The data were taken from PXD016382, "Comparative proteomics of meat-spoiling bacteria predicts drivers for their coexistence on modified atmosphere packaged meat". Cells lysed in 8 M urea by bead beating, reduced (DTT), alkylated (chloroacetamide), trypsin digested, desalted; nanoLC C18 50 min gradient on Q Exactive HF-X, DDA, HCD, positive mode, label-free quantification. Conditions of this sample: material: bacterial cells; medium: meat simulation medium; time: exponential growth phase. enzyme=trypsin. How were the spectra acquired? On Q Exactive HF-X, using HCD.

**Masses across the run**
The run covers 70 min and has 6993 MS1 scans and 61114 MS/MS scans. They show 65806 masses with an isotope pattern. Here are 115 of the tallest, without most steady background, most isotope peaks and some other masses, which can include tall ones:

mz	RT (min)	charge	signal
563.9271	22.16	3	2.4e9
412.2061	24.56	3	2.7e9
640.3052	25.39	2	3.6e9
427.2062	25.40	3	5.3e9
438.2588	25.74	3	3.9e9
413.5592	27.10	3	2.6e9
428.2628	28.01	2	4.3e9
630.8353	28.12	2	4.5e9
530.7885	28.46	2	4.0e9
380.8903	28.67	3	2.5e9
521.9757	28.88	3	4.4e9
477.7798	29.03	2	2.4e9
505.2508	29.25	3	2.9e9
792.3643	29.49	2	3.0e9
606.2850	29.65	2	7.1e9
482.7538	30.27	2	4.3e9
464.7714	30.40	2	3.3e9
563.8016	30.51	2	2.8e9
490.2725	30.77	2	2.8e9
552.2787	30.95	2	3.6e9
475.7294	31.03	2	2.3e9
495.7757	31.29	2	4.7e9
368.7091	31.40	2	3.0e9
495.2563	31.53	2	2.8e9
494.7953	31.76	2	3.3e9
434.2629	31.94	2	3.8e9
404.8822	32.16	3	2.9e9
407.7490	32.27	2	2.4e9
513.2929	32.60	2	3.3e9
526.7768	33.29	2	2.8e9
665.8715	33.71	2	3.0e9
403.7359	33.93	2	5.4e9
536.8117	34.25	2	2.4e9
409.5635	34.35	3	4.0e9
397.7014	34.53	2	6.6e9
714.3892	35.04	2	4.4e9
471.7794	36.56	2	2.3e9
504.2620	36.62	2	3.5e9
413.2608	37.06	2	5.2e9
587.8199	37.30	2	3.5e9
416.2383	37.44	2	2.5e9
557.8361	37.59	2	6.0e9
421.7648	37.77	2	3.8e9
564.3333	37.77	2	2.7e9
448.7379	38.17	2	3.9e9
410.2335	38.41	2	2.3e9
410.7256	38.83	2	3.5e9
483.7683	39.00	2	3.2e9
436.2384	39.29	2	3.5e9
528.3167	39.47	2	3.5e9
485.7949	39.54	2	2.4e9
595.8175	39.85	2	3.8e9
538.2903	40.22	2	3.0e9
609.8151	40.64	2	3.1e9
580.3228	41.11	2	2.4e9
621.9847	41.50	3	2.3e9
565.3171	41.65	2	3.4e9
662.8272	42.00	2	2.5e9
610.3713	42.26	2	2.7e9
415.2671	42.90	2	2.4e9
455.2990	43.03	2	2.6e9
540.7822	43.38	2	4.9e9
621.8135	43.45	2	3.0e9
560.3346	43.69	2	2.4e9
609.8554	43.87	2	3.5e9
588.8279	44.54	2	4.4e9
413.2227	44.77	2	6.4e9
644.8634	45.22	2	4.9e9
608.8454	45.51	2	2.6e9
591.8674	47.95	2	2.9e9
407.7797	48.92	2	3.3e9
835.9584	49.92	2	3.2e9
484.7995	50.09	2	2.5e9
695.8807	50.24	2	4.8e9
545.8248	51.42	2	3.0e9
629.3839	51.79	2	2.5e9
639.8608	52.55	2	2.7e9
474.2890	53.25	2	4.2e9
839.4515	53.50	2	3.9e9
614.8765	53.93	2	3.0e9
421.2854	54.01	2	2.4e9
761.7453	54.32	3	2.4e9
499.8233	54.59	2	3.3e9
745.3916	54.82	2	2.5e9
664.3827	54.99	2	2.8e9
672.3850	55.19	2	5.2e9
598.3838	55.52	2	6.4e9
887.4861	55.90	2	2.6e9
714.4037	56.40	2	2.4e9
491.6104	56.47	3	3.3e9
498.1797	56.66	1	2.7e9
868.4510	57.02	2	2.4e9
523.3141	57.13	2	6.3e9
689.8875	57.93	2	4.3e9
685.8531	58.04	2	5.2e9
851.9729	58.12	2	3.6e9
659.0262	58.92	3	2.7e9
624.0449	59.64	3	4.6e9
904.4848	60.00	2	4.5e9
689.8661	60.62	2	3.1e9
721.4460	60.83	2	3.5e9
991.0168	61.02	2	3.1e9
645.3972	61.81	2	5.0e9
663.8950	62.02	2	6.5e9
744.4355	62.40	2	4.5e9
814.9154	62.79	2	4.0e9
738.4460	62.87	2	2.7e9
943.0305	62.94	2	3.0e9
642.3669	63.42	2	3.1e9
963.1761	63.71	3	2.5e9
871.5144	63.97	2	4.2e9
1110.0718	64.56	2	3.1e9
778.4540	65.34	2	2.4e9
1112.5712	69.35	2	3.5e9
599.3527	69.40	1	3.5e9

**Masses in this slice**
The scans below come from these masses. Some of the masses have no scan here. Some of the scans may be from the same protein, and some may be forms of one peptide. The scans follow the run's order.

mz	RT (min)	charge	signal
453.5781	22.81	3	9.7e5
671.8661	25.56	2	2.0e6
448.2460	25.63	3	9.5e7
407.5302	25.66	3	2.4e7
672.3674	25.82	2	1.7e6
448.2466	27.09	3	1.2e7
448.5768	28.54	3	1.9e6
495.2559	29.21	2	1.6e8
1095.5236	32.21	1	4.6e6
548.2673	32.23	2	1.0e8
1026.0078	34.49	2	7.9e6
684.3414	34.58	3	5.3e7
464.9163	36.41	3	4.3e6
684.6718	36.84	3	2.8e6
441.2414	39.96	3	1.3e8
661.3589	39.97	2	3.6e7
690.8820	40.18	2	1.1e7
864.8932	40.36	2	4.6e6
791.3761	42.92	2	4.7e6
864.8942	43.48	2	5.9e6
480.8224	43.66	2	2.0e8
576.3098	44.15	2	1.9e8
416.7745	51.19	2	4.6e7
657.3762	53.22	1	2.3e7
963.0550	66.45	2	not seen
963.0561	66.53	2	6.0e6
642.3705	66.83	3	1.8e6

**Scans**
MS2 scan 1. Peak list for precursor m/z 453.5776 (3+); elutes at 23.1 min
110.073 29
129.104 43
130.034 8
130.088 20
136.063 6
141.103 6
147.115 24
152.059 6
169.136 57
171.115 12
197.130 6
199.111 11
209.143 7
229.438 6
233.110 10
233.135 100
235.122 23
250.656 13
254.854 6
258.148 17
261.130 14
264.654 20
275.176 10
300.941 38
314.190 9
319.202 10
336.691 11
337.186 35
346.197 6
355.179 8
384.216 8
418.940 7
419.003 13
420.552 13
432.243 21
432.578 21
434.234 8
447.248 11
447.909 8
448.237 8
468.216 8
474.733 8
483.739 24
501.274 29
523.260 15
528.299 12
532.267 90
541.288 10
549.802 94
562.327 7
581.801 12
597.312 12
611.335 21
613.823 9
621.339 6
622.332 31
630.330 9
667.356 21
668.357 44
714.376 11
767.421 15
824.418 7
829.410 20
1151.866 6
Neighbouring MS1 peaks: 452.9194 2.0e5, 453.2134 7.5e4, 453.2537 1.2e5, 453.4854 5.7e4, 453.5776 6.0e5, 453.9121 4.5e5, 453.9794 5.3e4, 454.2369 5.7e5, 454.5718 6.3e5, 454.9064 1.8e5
Likeliest peptide: M[Oxidation]LPPHVANAHQK
Assignment confidence: almost certain
Ions assigned: 233.135: a2; 549.802: y10++; 668.357: y6; 129.104: y1-H2O; 337.186: b6-H2O++; 110.073: H immonium; 501.274: y9++; 147.115: y1; 432.578: parent-CH4SO+++ iso1; 432.243: parent-CH4SO+++; 130.088: y1-NH3; 258.148: y2-NH3; 767.421: y7; 261.130: b2; 597.312: y5; 528.299: b5-CH4SO; 541.288: y10-NH3++; 275.176: y2; 384.216: y7++; 447.909: parent-NH3+++; 197.130: b2-CH4SO

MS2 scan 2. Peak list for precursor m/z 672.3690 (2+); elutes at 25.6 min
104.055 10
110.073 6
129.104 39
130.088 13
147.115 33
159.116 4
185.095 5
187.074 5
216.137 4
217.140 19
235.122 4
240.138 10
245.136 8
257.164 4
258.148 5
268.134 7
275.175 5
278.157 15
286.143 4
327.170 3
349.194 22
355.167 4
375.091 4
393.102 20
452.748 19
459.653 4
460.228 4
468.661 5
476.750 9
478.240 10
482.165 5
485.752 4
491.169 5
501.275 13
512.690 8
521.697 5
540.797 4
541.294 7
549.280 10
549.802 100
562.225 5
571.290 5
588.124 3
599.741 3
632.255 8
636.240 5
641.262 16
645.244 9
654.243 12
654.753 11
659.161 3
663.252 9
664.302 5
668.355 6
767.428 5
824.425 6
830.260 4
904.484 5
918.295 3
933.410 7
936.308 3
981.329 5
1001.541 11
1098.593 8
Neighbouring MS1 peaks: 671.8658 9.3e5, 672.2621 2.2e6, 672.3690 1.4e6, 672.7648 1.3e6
Likeliest peptide: MLPPHVANAHQK picked at isotope +1
Assignment confidence: almost certain
Ions assigned: 549.802: y10++; 129.104: y1-H2O; 147.115: y1; 452.748: y8++; 217.140: a2; 130.088: y1-NH3; 501.275: y9++; 1001.541: y9; 104.055: M immonium; 245.136: b2; 1098.593: y10; 541.294: y10-NH3++; 110.073: H immonium; 668.355: y6; 275.175: y2; 258.148: y2-NH3; 767.428: y7; 904.484: y8; 257.164: y2-H2O; 235.122: internal PH

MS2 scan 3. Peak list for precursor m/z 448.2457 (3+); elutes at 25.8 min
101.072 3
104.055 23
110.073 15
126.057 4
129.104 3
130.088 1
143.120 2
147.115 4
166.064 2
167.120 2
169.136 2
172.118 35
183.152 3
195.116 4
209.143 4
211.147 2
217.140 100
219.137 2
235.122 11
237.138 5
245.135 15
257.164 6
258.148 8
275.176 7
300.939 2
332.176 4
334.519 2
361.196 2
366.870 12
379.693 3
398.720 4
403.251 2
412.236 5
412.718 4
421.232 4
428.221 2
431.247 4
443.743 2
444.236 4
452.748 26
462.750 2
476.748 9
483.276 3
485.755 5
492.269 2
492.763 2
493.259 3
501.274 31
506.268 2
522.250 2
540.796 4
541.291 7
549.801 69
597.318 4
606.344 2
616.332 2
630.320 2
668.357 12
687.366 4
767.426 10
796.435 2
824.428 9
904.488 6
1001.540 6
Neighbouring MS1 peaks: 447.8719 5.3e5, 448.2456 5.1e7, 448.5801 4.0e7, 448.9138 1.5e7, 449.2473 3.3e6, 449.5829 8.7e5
Relative to scan 1, the neutral mass is about 16.00 Da lighter. The peaks in common include scan 1's y1, y2, y5, y6, y7, y9++ and y10++. Shifted by that mass: scan 1's b2 to 245.135.
Likeliest peptide: MLPPHVANAHQK
Assignment confidence: almost certain
Ions assigned: 217.140: a2; 549.801: y10++; 501.274: y9++; 452.748: y8++; 104.055: M immonium; 110.073: H immonium; 245.135: b2; 366.870: y10+++; 668.357: y6; 235.122: internal PH; 767.426: y7; 258.148: y2-NH3; 275.176: y2; 541.291: y10-NH3++; 1001.540: y9; 904.488: y8; 257.164: y2-H2O; 237.138: internal HV; 412.236: y3; 421.232: b4-H2O; 431.247: internal PPHV; 209.143: internal HV-CO; 195.116: internal PP; 597.318: y5; 147.115: y1; 444.236: y8-NH3++; 332.176: internal PPH; 129.104: y1-H2O; 101.072: Q immonium; 183.152: internal LP-CO; 483.276: y4; 211.147: internal LP; 492.763: y9-NH3++; 334.519: y9+++; 606.344: y11++; 616.332: internal PPHVAN; 167.120: internal PP-CO; 130.088: y1-NH3

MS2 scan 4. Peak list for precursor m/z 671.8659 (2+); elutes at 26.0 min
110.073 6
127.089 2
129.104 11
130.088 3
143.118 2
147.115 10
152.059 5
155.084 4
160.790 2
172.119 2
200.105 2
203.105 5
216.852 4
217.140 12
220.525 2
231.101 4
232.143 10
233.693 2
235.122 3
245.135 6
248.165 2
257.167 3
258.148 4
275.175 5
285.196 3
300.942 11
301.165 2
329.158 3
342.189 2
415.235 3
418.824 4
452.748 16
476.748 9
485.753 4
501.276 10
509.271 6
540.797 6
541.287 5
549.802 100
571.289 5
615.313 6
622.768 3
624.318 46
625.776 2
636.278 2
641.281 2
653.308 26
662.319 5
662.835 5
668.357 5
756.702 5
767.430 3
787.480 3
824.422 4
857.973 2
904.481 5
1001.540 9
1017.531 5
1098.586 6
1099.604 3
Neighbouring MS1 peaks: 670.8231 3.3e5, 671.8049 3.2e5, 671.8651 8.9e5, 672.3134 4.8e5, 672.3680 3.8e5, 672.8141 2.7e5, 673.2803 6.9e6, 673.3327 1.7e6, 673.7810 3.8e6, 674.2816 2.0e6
The same neutral mass as scan 3, in a different charge state and at about the same time. The peaks in common include scan 3's y2, y6, y7, y8, y8++, y9, y9++ and y10++.
Likeliest peptide: MLPPHVANAHQK
Assignment confidence: almost certain
Ions assigned: 549.802: y10++; 452.748: y8++; 217.140: a2; 129.104: y1-H2O; 501.276: y9++; 147.115: y1; 1001.540: y9; 1098.586: y10; 110.073: H immonium; 245.135: b2; 541.287: y10-NH3++; 904.481: y8; 668.357: y6; 275.175: y2; 258.148: y2-NH3; 130.088: y1-NH3; 767.430: y7; 235.122: internal PH; 257.167: y2-H2O; 342.189: b3

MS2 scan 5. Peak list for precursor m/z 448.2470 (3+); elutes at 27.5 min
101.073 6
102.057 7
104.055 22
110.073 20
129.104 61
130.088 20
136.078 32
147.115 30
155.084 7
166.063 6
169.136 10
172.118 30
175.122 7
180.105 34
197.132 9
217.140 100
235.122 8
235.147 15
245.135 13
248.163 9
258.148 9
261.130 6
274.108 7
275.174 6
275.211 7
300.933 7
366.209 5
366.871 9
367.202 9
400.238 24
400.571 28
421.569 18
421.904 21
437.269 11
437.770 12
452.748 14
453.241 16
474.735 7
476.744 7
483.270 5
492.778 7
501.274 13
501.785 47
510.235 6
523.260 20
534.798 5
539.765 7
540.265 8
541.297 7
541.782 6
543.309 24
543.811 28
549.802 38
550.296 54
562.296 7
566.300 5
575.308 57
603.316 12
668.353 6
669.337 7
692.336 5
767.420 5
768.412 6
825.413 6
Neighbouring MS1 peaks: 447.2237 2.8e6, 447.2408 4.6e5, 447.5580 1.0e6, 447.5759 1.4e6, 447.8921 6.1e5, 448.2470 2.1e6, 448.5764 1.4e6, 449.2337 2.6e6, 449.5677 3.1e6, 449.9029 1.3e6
Same neutral mass as scan 4, in a different charge state. The peaks in common include that scan's b2, y1, y2, y6, y7, y8++, y9++ and y10++.
Likeliest peptide: MLPPHVANAHQK
Assignment confidence: almost certain
Ions assigned: 217.140: a2; 129.104: y1-H2O; 549.802: y10++; 147.115: y1; 104.055: M immonium; 130.088: y1-NH3; 110.073: H immonium; 452.748: y8++; 501.274: y9++; 245.135: b2; 258.148: y2-NH3; 367.202: y10+++ iso1; 366.871: y10+++; 541.297: y10-NH3++; 101.073: Q immonium; 668.353: y6; 275.174: y2; 483.270: y4; 767.420: y7

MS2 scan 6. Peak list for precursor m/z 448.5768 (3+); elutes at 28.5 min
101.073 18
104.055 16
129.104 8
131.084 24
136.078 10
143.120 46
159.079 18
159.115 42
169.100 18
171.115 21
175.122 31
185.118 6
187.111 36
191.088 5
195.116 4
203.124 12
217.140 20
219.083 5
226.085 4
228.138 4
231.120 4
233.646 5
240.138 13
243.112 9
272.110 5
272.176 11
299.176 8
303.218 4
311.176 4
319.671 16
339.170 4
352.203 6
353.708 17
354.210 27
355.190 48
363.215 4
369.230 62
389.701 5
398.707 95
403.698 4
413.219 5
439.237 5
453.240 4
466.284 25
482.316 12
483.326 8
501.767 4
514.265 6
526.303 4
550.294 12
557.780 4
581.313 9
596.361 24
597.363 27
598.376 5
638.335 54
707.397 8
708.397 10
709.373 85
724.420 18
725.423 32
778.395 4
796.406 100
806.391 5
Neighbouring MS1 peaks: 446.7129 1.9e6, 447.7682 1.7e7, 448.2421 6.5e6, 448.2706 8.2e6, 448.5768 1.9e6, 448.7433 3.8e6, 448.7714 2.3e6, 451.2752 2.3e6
Likeliest peptide: no reliable match

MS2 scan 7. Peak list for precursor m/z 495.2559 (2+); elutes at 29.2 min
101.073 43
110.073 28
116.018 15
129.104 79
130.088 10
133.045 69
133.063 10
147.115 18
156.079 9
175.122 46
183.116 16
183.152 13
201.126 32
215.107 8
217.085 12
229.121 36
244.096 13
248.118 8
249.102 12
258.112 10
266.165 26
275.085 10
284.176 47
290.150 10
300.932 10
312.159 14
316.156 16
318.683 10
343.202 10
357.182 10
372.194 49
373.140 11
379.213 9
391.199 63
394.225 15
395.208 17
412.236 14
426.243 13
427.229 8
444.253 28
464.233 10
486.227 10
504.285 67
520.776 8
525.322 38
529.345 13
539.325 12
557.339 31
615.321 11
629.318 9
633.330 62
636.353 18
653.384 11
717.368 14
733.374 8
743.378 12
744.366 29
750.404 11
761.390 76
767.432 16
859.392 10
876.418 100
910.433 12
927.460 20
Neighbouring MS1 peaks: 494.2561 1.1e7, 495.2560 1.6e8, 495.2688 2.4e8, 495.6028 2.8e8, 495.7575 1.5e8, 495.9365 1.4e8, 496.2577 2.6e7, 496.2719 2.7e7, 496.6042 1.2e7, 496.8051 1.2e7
Likeliest peptide: IDQEITDR
Assignment confidence: almost certain
Ions assigned: 876.418: y7; 761.390: y6; 504.285: y4; 391.199: y3; 633.330: y5; 372.194: y6-H2O++; 175.122: y1; 101.073: Q immonium; 229.121: b2; 201.126: a2; 744.366: y6-NH3; 244.096: internal DQ; 217.085: internal TD; 743.378: y6-H2O; 615.321: y5-H2O; 373.140: internal DQE; 859.392: y7-NH3; 357.182: b3; 290.150: y2; 258.112: internal QE; 486.227: b4
Probable second peptide in the scan: KVDTLC[Carbamidomethyl]NQLQHK (3+, m/z 495.27): 147.115: y1; 284.176: y2; 343.202: b3; 412.236: y3; 444.253: b4; 525.322: y4; 557.339: b5; 653.384: y5; 717.368: b6; 767.432: y6; 927.460: y7

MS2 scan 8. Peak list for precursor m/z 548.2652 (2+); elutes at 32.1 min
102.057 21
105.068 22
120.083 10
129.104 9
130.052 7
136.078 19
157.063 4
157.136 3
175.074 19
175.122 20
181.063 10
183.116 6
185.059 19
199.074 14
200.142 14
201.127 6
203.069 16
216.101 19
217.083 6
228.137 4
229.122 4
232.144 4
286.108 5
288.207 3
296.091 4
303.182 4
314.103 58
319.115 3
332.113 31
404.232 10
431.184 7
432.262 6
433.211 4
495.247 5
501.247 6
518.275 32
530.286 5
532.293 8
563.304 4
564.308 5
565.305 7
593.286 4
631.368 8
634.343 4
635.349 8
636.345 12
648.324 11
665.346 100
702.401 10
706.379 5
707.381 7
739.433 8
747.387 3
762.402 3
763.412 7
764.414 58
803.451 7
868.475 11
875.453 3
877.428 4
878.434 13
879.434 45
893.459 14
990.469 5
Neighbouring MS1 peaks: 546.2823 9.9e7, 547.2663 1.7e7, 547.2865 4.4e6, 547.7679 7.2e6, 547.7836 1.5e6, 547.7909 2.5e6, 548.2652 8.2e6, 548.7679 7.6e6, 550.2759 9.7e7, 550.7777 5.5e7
Likeliest peptide: DSEVFNTQR
Assignment confidence: almost certain
Ions assigned: 665.346: y5; 314.103: b3-H2O; 764.414: y6; 518.275: y4; 332.113: b3; 102.057: E immonium; 175.122: y1; 216.101: internal NT; 175.074: a2; 185.059: b2-H2O; 203.069: b2; 199.074: internal SE-H2O; 893.459: y7; 648.324: y5-NH3; 404.232: y3; 120.083: F immonium; 431.184: b4; 217.083: internal SE; 201.127: internal EV-CO; 501.247: y4-NH3; 303.182: y2; 229.122: internal EV; 747.387: y6-NH3; 875.453: y7-H2O

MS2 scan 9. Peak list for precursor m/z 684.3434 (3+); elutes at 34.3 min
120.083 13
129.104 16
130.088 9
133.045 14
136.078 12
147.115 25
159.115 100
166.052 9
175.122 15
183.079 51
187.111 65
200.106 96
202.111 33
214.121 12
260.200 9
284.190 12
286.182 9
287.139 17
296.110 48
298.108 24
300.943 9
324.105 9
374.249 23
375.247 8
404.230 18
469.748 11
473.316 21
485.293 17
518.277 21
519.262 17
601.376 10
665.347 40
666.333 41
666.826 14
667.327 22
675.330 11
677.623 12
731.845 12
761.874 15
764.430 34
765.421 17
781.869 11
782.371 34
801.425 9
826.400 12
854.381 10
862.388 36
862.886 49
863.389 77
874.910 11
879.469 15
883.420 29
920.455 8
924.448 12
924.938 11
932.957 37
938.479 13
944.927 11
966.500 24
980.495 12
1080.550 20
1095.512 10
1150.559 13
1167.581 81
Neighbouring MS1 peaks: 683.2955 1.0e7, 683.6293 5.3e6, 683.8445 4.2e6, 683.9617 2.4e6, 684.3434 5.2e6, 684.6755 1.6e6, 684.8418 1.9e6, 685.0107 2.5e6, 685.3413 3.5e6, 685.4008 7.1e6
Against scan 8, this peptide measures about 955.49 Da heavier. Recurring here: scan 8's y1, y3, y4 and y5.
Likeliest peptide: SVVNENANKDSEVFNTQR
Assignment confidence: almost certain
Ions assigned: 159.115: a2; 187.111: b2; 665.347: y5; 932.957: y16++; 883.420: y15++; 518.277: y4; 404.230: y3; 175.122: y1; 761.874: y13++; 938.479: b9-H2O; 120.083: F immonium; 980.495: y8; 826.400: y14++; 924.448: y16-NH3++; 469.748: b9-H2O++; 874.910: b16++; 1095.512: y9; 286.182: b3
Probable second peptide in the scan: AQSNSDYQVNLK (2+, m/z 683.84): 147.115: y1; 200.106: b2; 260.200: y2; 287.139: b3; 473.316: y4; 601.376: y5; 879.469: y7; 966.500: y8; 1080.550: y9; 1167.581: y10

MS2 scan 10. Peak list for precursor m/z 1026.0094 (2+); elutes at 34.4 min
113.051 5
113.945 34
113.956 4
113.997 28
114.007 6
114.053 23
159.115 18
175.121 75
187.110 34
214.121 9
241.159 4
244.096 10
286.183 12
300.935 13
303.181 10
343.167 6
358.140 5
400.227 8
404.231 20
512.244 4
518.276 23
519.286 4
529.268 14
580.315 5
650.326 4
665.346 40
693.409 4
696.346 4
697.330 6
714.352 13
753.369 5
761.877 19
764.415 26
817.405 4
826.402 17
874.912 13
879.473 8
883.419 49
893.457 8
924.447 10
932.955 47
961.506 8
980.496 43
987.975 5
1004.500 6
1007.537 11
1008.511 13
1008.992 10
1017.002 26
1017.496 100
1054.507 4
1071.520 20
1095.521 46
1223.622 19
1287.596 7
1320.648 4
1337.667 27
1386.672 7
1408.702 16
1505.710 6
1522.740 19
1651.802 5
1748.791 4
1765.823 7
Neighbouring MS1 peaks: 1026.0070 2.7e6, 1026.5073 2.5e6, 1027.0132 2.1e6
Same neutral mass as scan 9, in a different charge state and at about the same time. Recurring here: scan 9's y4, y5, y8, y9, y13++, y14++, y15++ and y16++.
Likeliest peptide: SVVNENANKDSEVFNTQR
Assignment confidence: almost certain
Ions assigned: 1017.496: parent-NH3++; 175.121: y1; 883.419: y15++; 932.955: y16++; 1095.521: y9; 980.496: y8; 665.346: y5; 187.110: b2; 1337.667: y11; 1017.002: parent-H2O++; 764.415: y6; 518.276: y4; 1071.520: b10; 404.231: y3; 761.877: y13++; 1522.740: y13; 1223.622: y10; 159.115: a2; 826.402: y14++; 1408.702: y12; 529.268: b5; 714.352: b7; 874.912: b16++; 286.183: b3; 244.096: internal NE; 303.181: y2; 924.447: y16-NH3++; 214.121: internal VN; 893.457: y7; 400.227: b4; 1765.823: y15; 1287.596: b12; 1386.672: b13; 1505.710: y13-NH3; 343.167: internal VNE; 697.330: b7-NH3; 1651.802: y14; 753.369: y13-NH3++; 358.140: internal NEN; 696.346: b7-H2O; 1748.791: y15-NH3; 1054.507: b10-NH3; 512.244: b5-NH3; 1320.648: y11-NH3

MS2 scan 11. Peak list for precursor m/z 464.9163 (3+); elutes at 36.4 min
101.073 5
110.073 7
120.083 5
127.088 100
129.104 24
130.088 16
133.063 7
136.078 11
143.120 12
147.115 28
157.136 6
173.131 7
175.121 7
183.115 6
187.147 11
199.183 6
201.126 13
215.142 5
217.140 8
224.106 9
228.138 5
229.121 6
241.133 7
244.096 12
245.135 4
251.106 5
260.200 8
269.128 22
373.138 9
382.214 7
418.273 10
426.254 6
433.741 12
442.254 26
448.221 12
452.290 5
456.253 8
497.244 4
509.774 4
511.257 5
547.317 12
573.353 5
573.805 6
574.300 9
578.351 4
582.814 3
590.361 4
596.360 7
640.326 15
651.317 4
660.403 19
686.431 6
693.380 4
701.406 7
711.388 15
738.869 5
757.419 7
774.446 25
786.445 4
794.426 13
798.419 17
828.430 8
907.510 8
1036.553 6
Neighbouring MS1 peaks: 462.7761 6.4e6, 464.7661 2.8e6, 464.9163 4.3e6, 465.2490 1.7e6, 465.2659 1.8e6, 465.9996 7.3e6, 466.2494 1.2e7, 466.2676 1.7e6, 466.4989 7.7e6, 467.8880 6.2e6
Relative to scan 7, the neutral mass is about 403.23 Da heavier. The peaks in common include that scan's b2. Moved by the same mass: scan 7's y1 to 578.351 (y4 here), y2 to 693.380 (y5 here), y3 to 794.426 (y6 here), y4 to 907.510 (y7 here), y5 to 1036.553 (y8 here).
Likeliest peptide: IDQEITDRFQK
Assignment confidence: almost certain
Ions assigned: 147.115: y1; 129.104: y1-H2O; 130.088: y1-NH3; 640.326: y10++; 794.426: y6; 201.126: a2; 574.300: y9-NH3++; 373.138: internal DQE; 907.510: y7; 573.805: y9-H2O++; 1036.553: y8; 229.121: b2; 120.083: F immonium; 101.073: Q immonium; 578.351: y4; 693.380: y5; 509.774: y8-H2O++; 582.814: y9++

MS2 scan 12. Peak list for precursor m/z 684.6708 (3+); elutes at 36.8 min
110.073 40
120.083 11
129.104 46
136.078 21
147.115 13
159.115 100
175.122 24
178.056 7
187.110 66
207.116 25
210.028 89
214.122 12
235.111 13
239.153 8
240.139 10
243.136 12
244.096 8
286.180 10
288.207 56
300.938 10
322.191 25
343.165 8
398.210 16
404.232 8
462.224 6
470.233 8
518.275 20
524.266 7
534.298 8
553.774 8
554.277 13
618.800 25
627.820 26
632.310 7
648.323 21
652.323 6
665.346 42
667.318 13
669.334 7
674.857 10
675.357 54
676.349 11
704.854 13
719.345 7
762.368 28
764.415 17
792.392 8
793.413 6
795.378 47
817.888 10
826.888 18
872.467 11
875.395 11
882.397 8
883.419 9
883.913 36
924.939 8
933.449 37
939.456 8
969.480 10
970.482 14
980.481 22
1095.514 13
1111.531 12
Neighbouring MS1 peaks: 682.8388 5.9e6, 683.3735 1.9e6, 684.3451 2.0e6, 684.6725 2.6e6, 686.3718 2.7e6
Compared with scan 9, the neutral mass is about 0.98 Da heavier. The peaks in common include that scan's b2, b3, y1, y3, y4, y5 and y9. Shifted by that mass, divided by the ion's charge: that scan's y13++ to 762.368, y14++ to 826.888, y15++ to 883.913, y16++ to 933.449.
Likeliest peptide: SVVNEN[Deamidated]ANKDSEVFNTQR
Assignment confidence: almost certain
Ions assigned: 159.115: a2; 187.110: b2; 665.346: y5; 933.449: y16++; 883.913: y15++; 762.368: y13++; 175.122: y1; 648.323: y5-NH3; 518.275: y4; 826.888: y14++; 764.415: y6; 1095.514: y9; 704.854: y12++; 214.122: internal VN; 120.083: F immonium; 817.888: y14-H2O++; 286.180: b3; 404.232: y3; 924.939: y16-NH3++; 343.165: internal VNE; 939.456: b9-H2O; 470.233: b9-H2O++; 244.096: internal NE; 669.334: y11++

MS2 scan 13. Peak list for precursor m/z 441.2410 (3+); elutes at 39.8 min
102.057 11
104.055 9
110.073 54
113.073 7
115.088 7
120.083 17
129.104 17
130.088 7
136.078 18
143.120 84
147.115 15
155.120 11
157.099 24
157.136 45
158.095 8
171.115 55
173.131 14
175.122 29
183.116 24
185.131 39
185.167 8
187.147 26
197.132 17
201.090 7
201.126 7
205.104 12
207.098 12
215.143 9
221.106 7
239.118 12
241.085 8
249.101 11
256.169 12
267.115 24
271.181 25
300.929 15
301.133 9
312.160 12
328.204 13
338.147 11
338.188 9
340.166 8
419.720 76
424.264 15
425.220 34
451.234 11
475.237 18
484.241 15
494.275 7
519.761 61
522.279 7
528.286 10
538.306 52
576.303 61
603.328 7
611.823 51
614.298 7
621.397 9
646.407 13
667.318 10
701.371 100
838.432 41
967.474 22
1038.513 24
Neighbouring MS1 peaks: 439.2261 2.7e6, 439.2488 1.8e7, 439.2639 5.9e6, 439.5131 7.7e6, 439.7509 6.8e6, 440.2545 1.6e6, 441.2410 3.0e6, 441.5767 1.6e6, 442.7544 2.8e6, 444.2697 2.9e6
Likeliest peptide: VALAEHYISYR
Assignment confidence: almost certain
Ions assigned: 701.371: y5; 143.120: a2; 419.720: y6++; 519.761: y8++; 576.303: y9++; 171.115: b2; 110.073: H immonium; 538.306: y4; 611.823: y10++; 157.136: internal AL-CO; 838.432: y6; 185.131: internal AL; 425.220: y3; 175.122: y1; 267.115: internal EH; 1038.513: y8; 183.116: internal IS-H2O; 967.474: y7; 475.237: y7-H2O++; 136.078: Y immonium; 484.241: y7++; 173.131: internal IS-CO; 256.169: internal ALA; 239.118: internal EH-CO; 249.101: internal EH-H2O; 451.234: internal LAEH; 102.057: E immonium; 301.133: internal HY; 338.188: y2; 158.095: y1-NH3; 201.126: internal IS; 201.090: internal AE; 603.328: b6-H2O

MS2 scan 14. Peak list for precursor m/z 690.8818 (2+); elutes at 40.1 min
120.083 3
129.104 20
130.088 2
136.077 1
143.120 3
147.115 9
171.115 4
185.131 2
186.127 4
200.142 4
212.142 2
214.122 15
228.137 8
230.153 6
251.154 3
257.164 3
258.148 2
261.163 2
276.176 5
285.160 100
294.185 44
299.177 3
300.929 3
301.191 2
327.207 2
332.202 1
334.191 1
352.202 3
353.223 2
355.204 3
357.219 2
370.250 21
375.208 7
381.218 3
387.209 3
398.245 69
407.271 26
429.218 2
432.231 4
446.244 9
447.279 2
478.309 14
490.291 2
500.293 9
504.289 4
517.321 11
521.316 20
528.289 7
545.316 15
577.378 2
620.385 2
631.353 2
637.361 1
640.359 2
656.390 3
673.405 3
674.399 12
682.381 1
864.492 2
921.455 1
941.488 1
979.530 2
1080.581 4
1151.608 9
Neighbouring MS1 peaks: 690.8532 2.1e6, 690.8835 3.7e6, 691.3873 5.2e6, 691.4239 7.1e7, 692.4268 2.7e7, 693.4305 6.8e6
Likeliest peptide: TKATDINFTIEK
Assignment confidence: highly likely
Ions assigned: 129.104: y1-H2O; 1151.608: y10; 147.115: y1; 230.153: b2; 1080.581: y9; 120.083: F immonium; 301.191: b3; 130.088: y1-NH3; 212.142: b2-H2O; 640.359: y11++; 258.148: y2-H2O; 490.291: y4; 864.492: y7; 631.353: y11-H2O++; 979.530: y8; 637.361: y5

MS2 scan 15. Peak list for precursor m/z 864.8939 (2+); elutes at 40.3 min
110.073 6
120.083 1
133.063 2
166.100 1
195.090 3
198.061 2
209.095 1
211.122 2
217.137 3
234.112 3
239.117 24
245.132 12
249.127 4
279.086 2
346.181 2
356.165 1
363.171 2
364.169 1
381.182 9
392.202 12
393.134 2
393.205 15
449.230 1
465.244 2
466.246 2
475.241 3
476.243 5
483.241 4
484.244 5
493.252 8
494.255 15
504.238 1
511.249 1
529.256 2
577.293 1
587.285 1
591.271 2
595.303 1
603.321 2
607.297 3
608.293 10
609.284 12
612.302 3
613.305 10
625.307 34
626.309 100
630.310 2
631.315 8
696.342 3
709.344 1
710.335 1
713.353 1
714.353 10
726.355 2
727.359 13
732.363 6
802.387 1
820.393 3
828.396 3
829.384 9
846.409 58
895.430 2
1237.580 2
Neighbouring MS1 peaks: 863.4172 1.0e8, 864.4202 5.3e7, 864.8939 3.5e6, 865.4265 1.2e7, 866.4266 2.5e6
Likeliest peptide: M[Oxidation]MNVENVEEGTANFK
Assignment confidence: about even
Also possible: MM[Oxidation]NVENVEEGTANFK, less likely
Same sequence; the site is what is uncertain.
Ions assigned, assuming the first: 279.086: b2; 895.430: y8; 1237.580: y11; 393.134: b3; 120.083: F immonium

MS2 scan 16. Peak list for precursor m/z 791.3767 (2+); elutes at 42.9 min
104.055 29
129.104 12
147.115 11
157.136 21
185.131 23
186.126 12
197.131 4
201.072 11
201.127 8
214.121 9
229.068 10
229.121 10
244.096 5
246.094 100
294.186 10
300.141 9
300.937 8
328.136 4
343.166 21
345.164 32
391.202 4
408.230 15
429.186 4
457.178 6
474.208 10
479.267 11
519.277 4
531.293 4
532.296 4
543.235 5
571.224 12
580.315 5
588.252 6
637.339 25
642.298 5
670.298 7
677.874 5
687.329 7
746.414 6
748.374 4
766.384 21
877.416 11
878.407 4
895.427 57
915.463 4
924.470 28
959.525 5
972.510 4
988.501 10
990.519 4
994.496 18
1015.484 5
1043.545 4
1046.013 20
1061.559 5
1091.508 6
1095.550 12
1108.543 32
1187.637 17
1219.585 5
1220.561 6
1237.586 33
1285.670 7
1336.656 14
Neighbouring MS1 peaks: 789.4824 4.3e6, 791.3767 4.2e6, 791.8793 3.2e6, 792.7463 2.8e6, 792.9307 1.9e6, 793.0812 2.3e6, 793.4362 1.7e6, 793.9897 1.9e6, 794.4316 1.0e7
Likeliest peptide: MNVENVEEGTANFK
Assignment confidence: almost certain
Ions assigned: 246.094: b2; 895.427: y8; 1237.586: y11; 1108.543: y10; 345.164: b3; 104.055: M immonium; 637.339: y6; 343.166: internal NVE; 766.384: y7; 994.496: y9; 408.230: y3; 1336.656: y12; 186.126: internal NV-CO; 129.104: y1-H2O; 571.224: b5-NH3; 147.115: y1; 479.267: y4; 877.416: y8-H2O; 474.208: b4; 229.121: internal VE; 229.068: b2-NH3; 294.186: y2; 214.121: internal NV; 201.127: internal VE-CO; 687.329: b6; 670.298: b6-NH3; 457.178: b4-NH3; 588.252: b5; 1091.508: y10-NH3; 1220.561: y11-NH3; 244.096: internal EN; 580.315: y5; 1219.585: y11-H2O; 391.202: y3-NH3; 748.374: y7-H2O; 878.407: y8-NH3; 328.136: b3-NH3

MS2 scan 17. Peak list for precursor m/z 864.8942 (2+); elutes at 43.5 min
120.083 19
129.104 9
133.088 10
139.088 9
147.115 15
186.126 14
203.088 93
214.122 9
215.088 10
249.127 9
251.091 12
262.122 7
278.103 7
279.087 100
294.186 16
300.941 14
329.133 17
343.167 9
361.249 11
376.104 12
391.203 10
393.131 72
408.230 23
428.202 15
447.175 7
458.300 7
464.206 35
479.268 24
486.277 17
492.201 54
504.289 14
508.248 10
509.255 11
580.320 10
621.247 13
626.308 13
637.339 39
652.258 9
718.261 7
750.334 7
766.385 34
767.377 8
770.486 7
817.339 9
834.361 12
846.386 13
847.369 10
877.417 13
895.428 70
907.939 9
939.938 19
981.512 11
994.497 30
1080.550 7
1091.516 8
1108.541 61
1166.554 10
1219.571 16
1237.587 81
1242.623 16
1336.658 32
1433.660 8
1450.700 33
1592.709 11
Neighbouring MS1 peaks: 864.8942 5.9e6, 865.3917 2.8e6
Compared with scan 16, this peptide measures about 147.03 Da heavier. The peaks in common include scan 16's y5, y6, y7, y8, y9, y10, y11 and y12. Shifted by that mass: that scan's b2 to 393.131 (b3 here), b3 to 492.201 (b4 here), b4 to 621.247 (b5 here), b6 to 834.361 (b7 here).
Likeliest peptide: M[Oxidation]MNVENVEEGTANFK
Assignment confidence: about even
Also possible: MM[Oxidation]NVENVEEGTANFK, about even
Same sequence; the site is what is uncertain.
Ions assigned, assuming the first: 279.087: b2; 1237.587: y11; 393.131: b3; 895.428: y8; 1108.541: y10; 492.201: b4; 637.339: y6; 464.206: a4; 766.385: y7; 1450.700: y13; 1336.658: y12; 994.497: y9; 479.268: y4; 408.230: y3; 120.083: F immonium; 329.133: b3-CH4SO; 294.186: y2; 1219.571: y11-H2O; 428.202: b4-CH4SO; 147.115: y1; 186.126: internal NV-CO; 621.247: b5; 877.417: y8-H2O; 251.091: a2; 834.361: b7; 376.104: b3-NH3; 580.320: y5; 391.203: y3-NH3; 215.088: b2-CH4SO; 214.122: internal NV; 817.339: b7-NH3; 129.104: y1-H2O; 343.167: internal NVE; 1091.516: y10-NH3; 262.122: internal NF; 718.261: b6-NH3

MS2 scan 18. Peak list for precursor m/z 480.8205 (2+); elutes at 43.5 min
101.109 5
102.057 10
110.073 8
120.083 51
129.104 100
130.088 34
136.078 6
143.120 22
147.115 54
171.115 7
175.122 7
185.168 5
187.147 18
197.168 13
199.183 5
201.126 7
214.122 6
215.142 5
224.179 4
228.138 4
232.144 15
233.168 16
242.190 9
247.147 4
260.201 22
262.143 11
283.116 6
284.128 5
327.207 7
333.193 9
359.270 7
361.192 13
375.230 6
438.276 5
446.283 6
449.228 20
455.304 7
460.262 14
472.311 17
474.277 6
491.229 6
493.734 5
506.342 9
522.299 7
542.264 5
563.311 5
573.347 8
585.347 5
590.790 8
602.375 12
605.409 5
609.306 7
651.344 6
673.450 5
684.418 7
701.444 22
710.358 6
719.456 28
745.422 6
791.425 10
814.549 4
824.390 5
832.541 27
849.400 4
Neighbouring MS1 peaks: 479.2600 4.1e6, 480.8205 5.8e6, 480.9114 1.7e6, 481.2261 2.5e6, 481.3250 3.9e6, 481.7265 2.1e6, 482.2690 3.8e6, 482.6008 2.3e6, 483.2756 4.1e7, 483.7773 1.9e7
Likeliest peptide: KLNVFVIK
Assignment confidence: almost certain
Ions assigned: 129.104: y1-H2O; 147.115: y1; 120.083: F immonium; 130.088: y1-NH3; 719.456: y6; 832.541: y7; 260.201: y2; 701.444: b6; 472.311: parent-NH3++; 460.262: internal NVFV; 361.192: internal NVF; 602.375: b5; 506.342: y4; 242.190: b2; 684.418: b6-NH3; 455.304: b4; 359.270: y3; 327.207: internal LNV; 214.122: internal NV; 474.277: internal LNVF; 585.347: b5-NH3; 673.450: a6; 438.276: b4-NH3; 605.409: y5; 101.109: a1; 228.138: internal LN; 224.179: b2-H2O; 247.147: internal VF

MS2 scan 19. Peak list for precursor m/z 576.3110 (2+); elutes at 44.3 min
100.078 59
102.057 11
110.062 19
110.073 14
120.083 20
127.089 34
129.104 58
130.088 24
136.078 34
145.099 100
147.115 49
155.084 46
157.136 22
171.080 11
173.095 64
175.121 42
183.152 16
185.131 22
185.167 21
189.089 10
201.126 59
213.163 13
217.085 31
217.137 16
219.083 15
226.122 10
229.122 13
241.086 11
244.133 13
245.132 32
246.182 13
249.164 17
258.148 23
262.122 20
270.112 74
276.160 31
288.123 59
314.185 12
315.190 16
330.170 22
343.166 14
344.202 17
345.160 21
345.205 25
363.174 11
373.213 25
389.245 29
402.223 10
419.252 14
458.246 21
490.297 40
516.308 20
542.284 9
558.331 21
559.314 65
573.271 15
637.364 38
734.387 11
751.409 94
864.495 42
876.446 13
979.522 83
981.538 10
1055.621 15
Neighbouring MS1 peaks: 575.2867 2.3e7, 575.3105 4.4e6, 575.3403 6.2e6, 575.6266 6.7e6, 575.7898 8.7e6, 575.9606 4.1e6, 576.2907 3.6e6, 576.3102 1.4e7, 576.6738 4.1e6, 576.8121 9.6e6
Against scan 14, the neutral mass is about 229.14 Da lighter. Shared peaks include scan 14's y1, y4, y5, y7 and y8.
Likeliest peptide: ATDINFTIEK
Assignment confidence: almost certain
Ions assigned: 145.099: a2; 751.409: y6; 979.522: y8; 270.112: b3-H2O; 173.095: b2; 201.126: internal DI-CO; 288.123: b3; 129.104: y1-H2O; 147.115: y1; 155.084: b2-H2O; 864.495: y7; 490.297: y4; 637.364: y5; 276.160: y2; 217.085: internal TD; 389.245: y3; 130.088: y1-NH3; 258.148: y2-H2O; 330.170: internal TDI; 345.160: internal NFT-H2O; 262.122: internal NF; 120.083: F immonium; 343.166: internal DIN; 229.122: internal DI; 363.174: internal NFT; 734.387: y6-NH3; 102.057: E immonium; 189.089: internal TD-CO

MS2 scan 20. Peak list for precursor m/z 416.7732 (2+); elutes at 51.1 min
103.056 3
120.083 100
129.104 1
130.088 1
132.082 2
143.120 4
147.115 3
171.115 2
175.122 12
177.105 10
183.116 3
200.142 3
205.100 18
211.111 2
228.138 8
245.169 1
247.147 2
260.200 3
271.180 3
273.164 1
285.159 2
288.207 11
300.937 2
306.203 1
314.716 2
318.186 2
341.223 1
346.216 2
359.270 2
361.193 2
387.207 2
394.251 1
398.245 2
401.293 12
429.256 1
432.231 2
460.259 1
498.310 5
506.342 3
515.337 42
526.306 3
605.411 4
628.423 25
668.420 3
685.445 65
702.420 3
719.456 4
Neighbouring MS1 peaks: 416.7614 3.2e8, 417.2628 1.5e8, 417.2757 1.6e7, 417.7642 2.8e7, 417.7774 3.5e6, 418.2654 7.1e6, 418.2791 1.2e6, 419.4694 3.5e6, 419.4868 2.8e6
Compared with scan 18, the neutral mass is about 128.09 Da lighter. Shared peaks include scan 18's y1, y2, y3, y4, y5 and y6.
Likeliest peptide: LNVFVIK
Assignment confidence: almost certain
Ions assigned: 120.083: F immonium; 228.138: b2; 605.411: y5; 719.456: y6; 260.200: y2; 506.342: y4; 668.420: b6-H2O; 147.115: y1; 200.142: a2; 359.270: y3; 211.111: b2-NH3; 361.193: internal NVF; 346.216: internal VFV; 460.259: internal NVFV; 130.088: y1-NH3; 129.104: y1-H2O
Probable second peptide in the scan: FGLNIIR (2+, m/z 416.76): 175.122: y1; 205.100: b2; 288.207: y2; 318.186: b3; 401.293: y3; 432.231: b4; 515.337: y4; 628.423: y5; 685.445: y6

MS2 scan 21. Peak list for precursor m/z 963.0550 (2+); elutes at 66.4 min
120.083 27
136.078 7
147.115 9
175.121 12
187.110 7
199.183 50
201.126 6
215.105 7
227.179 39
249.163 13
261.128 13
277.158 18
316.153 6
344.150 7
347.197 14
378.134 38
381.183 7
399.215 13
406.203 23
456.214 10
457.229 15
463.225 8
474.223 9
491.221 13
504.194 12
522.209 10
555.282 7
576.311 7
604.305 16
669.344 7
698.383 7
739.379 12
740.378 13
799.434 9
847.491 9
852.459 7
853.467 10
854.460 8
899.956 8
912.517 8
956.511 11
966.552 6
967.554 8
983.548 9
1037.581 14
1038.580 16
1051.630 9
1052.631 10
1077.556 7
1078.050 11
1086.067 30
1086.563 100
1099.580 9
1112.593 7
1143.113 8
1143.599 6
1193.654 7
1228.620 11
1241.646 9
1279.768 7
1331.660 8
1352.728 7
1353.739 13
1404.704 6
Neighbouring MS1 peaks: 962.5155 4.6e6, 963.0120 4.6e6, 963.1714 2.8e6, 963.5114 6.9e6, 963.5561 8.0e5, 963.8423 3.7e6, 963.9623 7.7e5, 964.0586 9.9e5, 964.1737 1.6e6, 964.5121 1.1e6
Likeliest peptide: IYEIQNIVEHILIAEK
Assignment confidence: highly likely
Ions assigned: 406.203: b3; 277.158: b2; 347.197: y3; 249.163: a2; 1052.631: y9 iso1; 147.115: y1; 1051.630: y9; 1352.728: b11; 136.078: Y immonium
Probable second peptide in the scan: DVTGTVDSIALIASSIM[Oxidation]SK (2+, m/z 962.52): 215.105: b2; 316.153: b3; 381.183: y3; 474.223: b5; 739.379: y7; 852.459: y8

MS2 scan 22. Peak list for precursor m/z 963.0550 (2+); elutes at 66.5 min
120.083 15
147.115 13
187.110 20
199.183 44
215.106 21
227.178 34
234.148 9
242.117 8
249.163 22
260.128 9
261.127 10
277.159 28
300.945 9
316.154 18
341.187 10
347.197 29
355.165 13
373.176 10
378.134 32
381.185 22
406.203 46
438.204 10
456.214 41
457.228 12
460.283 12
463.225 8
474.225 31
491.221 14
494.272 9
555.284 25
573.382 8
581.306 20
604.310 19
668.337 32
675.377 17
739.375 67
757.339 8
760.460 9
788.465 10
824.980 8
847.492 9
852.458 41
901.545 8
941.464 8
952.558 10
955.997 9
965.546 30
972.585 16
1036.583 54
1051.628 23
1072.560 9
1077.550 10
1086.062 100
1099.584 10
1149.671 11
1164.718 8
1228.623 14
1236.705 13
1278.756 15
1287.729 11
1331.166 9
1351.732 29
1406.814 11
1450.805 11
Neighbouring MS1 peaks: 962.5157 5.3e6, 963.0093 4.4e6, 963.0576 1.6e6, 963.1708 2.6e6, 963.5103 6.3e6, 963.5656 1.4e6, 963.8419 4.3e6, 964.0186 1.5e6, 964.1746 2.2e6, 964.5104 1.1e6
The same precursor as scan 21 and at about the same time. The peaks in common include scan 21's b2, b3, y1, y3 and y9.
Likeliest peptide: IYEIQNIVEHILIAEK
Assignment confidence: almost certain
Ions assigned: 406.203: b3; 347.197: y3; 277.159: b2; 1051.628: y9; 249.163: a2; 1278.756: y11; 147.115: y1; 460.283: y4; 1406.814: y12; 952.558: y8; 760.460: y13++; 1164.718: y10; 824.980: y14++
Probable second peptide in the scan: DVTGTVDSIALIASSIM[Oxidation]SK (2+, m/z 962.52): 215.106: b2; 234.148: y2; 316.154: b3; 373.176: b4; 381.185: y3; 474.225: b5; 494.272: y4; 581.306: y5; 668.337: y6; 739.375: y7; 852.458: y8; 965.546: y9; 1036.583: y10; 1072.560: b11; 1149.671: y11; 1236.705: y12; 1351.732: y13; 1450.805: y14

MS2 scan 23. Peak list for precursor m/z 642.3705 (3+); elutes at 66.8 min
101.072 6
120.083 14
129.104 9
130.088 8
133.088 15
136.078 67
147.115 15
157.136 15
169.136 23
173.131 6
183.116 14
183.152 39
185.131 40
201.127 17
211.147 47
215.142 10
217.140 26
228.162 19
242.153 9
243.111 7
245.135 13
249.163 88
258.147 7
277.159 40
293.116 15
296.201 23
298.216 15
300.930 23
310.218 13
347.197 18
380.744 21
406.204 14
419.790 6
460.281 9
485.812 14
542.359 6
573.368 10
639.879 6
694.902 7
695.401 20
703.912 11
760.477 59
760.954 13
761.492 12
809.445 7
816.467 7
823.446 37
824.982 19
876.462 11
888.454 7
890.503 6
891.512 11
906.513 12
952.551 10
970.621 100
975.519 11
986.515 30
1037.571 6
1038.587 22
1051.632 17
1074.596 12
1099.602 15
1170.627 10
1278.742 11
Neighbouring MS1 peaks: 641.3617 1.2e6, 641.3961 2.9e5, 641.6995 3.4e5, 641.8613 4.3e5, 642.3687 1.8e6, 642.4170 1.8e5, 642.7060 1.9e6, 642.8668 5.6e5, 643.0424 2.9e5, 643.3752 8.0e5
The same neutral mass as scan 21, in a different charge state and at about the same time. Recurring here: scan 21's b2, b3, y1, y3 and y9.
Likeliest peptide: IYEIQNIVEHILIAEK
Assignment confidence: almost certain
Ions assigned: 249.163: a2; 136.078: Y immonium; 277.159: b2; 695.401: y12-NH3++; 824.982: y14++; 347.197: y3; 1051.632: y9; 147.115: y1; 406.204: b3; 906.513: y15++; 703.912: y12++; 1278.742: y11; 573.368: y5; 952.551: y8; 460.281: y4; 129.104: y1-H2O; 130.088: y1-NH3; 258.147: y2-H2O; 694.902: y12-H2O++; 816.467: b14-H2O++; 101.072: Q immonium; 639.879: y11++
Probable second peptide in the scan: IALYGIDFLMK (2+, m/z 642.37): 185.131: b2; 298.216: b3; 823.446: y7; 986.515: y8; 1099.602: y9

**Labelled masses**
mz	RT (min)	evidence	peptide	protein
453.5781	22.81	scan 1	M[Oxidation]LPPHVANAHQK	Anaerobic ribonucleoside-triphosphate reductase (A0A7Z8CYQ0)
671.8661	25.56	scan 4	MLPPHVANAHQK	Anaerobic ribonucleoside-triphosphate reductase (A0A7Z8CYQ0)
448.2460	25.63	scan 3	MLPPHVANAHQK	Anaerobic ribonucleoside-triphosphate reductase (A0A7Z8CYQ0)
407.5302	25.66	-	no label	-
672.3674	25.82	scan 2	MLPPHVANAHQK picked at isotope +1	Anaerobic ribonucleoside-triphosphate reductase (A0A7Z8CYQ0)
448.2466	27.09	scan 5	MLPPHVANAHQK	Anaerobic ribonucleoside-triphosphate reductase (A0A7Z8CYQ0)
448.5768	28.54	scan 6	no label	-
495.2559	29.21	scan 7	IDQEITDR	Anaerobic ribonucleoside-triphosphate reductase (A0A7Z8CYQ0)
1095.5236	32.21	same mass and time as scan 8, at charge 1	DSEVFNTQR	Anaerobic ribonucleoside-triphosphate reductase (A0A7Z8CYQ0)
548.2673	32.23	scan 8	DSEVFNTQR	Anaerobic ribonucleoside-triphosphate reductase (A0A7Z8CYQ0)
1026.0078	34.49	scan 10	SVVNENANKDSEVFNTQR	Anaerobic ribonucleoside-triphosphate reductase (A0A7Z8CYQ0)
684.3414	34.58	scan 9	SVVNENANKDSEVFNTQR	Anaerobic ribonucleoside-triphosphate reductase (A0A7Z8CYQ0)
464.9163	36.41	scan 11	IDQEITDRFQK	Anaerobic ribonucleoside-triphosphate reductase (A0A7Z8CYQ0)
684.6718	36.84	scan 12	SVVNEN[Deamidated]ANKDSEVFNTQR	Anaerobic ribonucleoside-triphosphate reductase (A0A7Z8CYQ0)
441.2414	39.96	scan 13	VALAEHYISYR	Anaerobic ribonucleoside-triphosphate reductase (A0A7Z8CYQ0)
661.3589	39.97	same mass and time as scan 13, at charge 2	VALAEHYISYR	Anaerobic ribonucleoside-triphosphate reductase (A0A7Z8CYQ0)
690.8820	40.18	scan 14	TKATDINFTIEK	Anaerobic ribonucleoside-triphosphate reductase (A0A7Z8CYQ0)
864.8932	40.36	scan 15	M[Oxidation]MNVENVEEGTANFK (site uncertain)	Anaerobic ribonucleoside-triphosphate reductase (A0A7Z8CYQ0)
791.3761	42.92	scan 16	MNVENVEEGTANFK	Anaerobic ribonucleoside-triphosphate reductase (A0A7Z8CYQ0)
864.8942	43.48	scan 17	M[Oxidation]MNVENVEEGTANFK (site uncertain)	Anaerobic ribonucleoside-triphosphate reductase (A0A7Z8CYQ0)
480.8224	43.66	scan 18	KLNVFVIK	Anaerobic ribonucleoside-triphosphate reductase (A0A7Z8CYQ0)
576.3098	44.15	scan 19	ATDINFTIEK	Anaerobic ribonucleoside-triphosphate reductase (A0A7Z8CYQ0)
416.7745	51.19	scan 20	LNVFVIK	Anaerobic ribonucleoside-triphosphate reductase (A0A7Z8CYQ0)
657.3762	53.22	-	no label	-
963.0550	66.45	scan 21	IYEIQNIVEHILIAEK	Anaerobic ribonucleoside-triphosphate reductase (A0A7Z8CYQ0)
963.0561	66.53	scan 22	IYEIQNIVEHILIAEK	Anaerobic ribonucleoside-triphosphate reductase (A0A7Z8CYQ0)
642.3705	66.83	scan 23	IYEIQNIVEHILIAEK	Anaerobic ribonucleoside-triphosphate reductase (A0A7Z8CYQ0)

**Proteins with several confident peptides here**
- Scans 1, 2, 3, 4, 5, 7, 8, 9, 10, 11, 12, 13, 14, 15, 16, 17, 18, 19, 20, 21, 22 and 23: 13 peptides of Anaerobic ribonucleoside-triphosphate reductase (CKN69_08255, A0A7Z8CYQ0). These scans cover residues 1-15, 18-25, 68-78, 82-97, 99-109, 117-128, 135-152 and 167-178 of its 730 residues.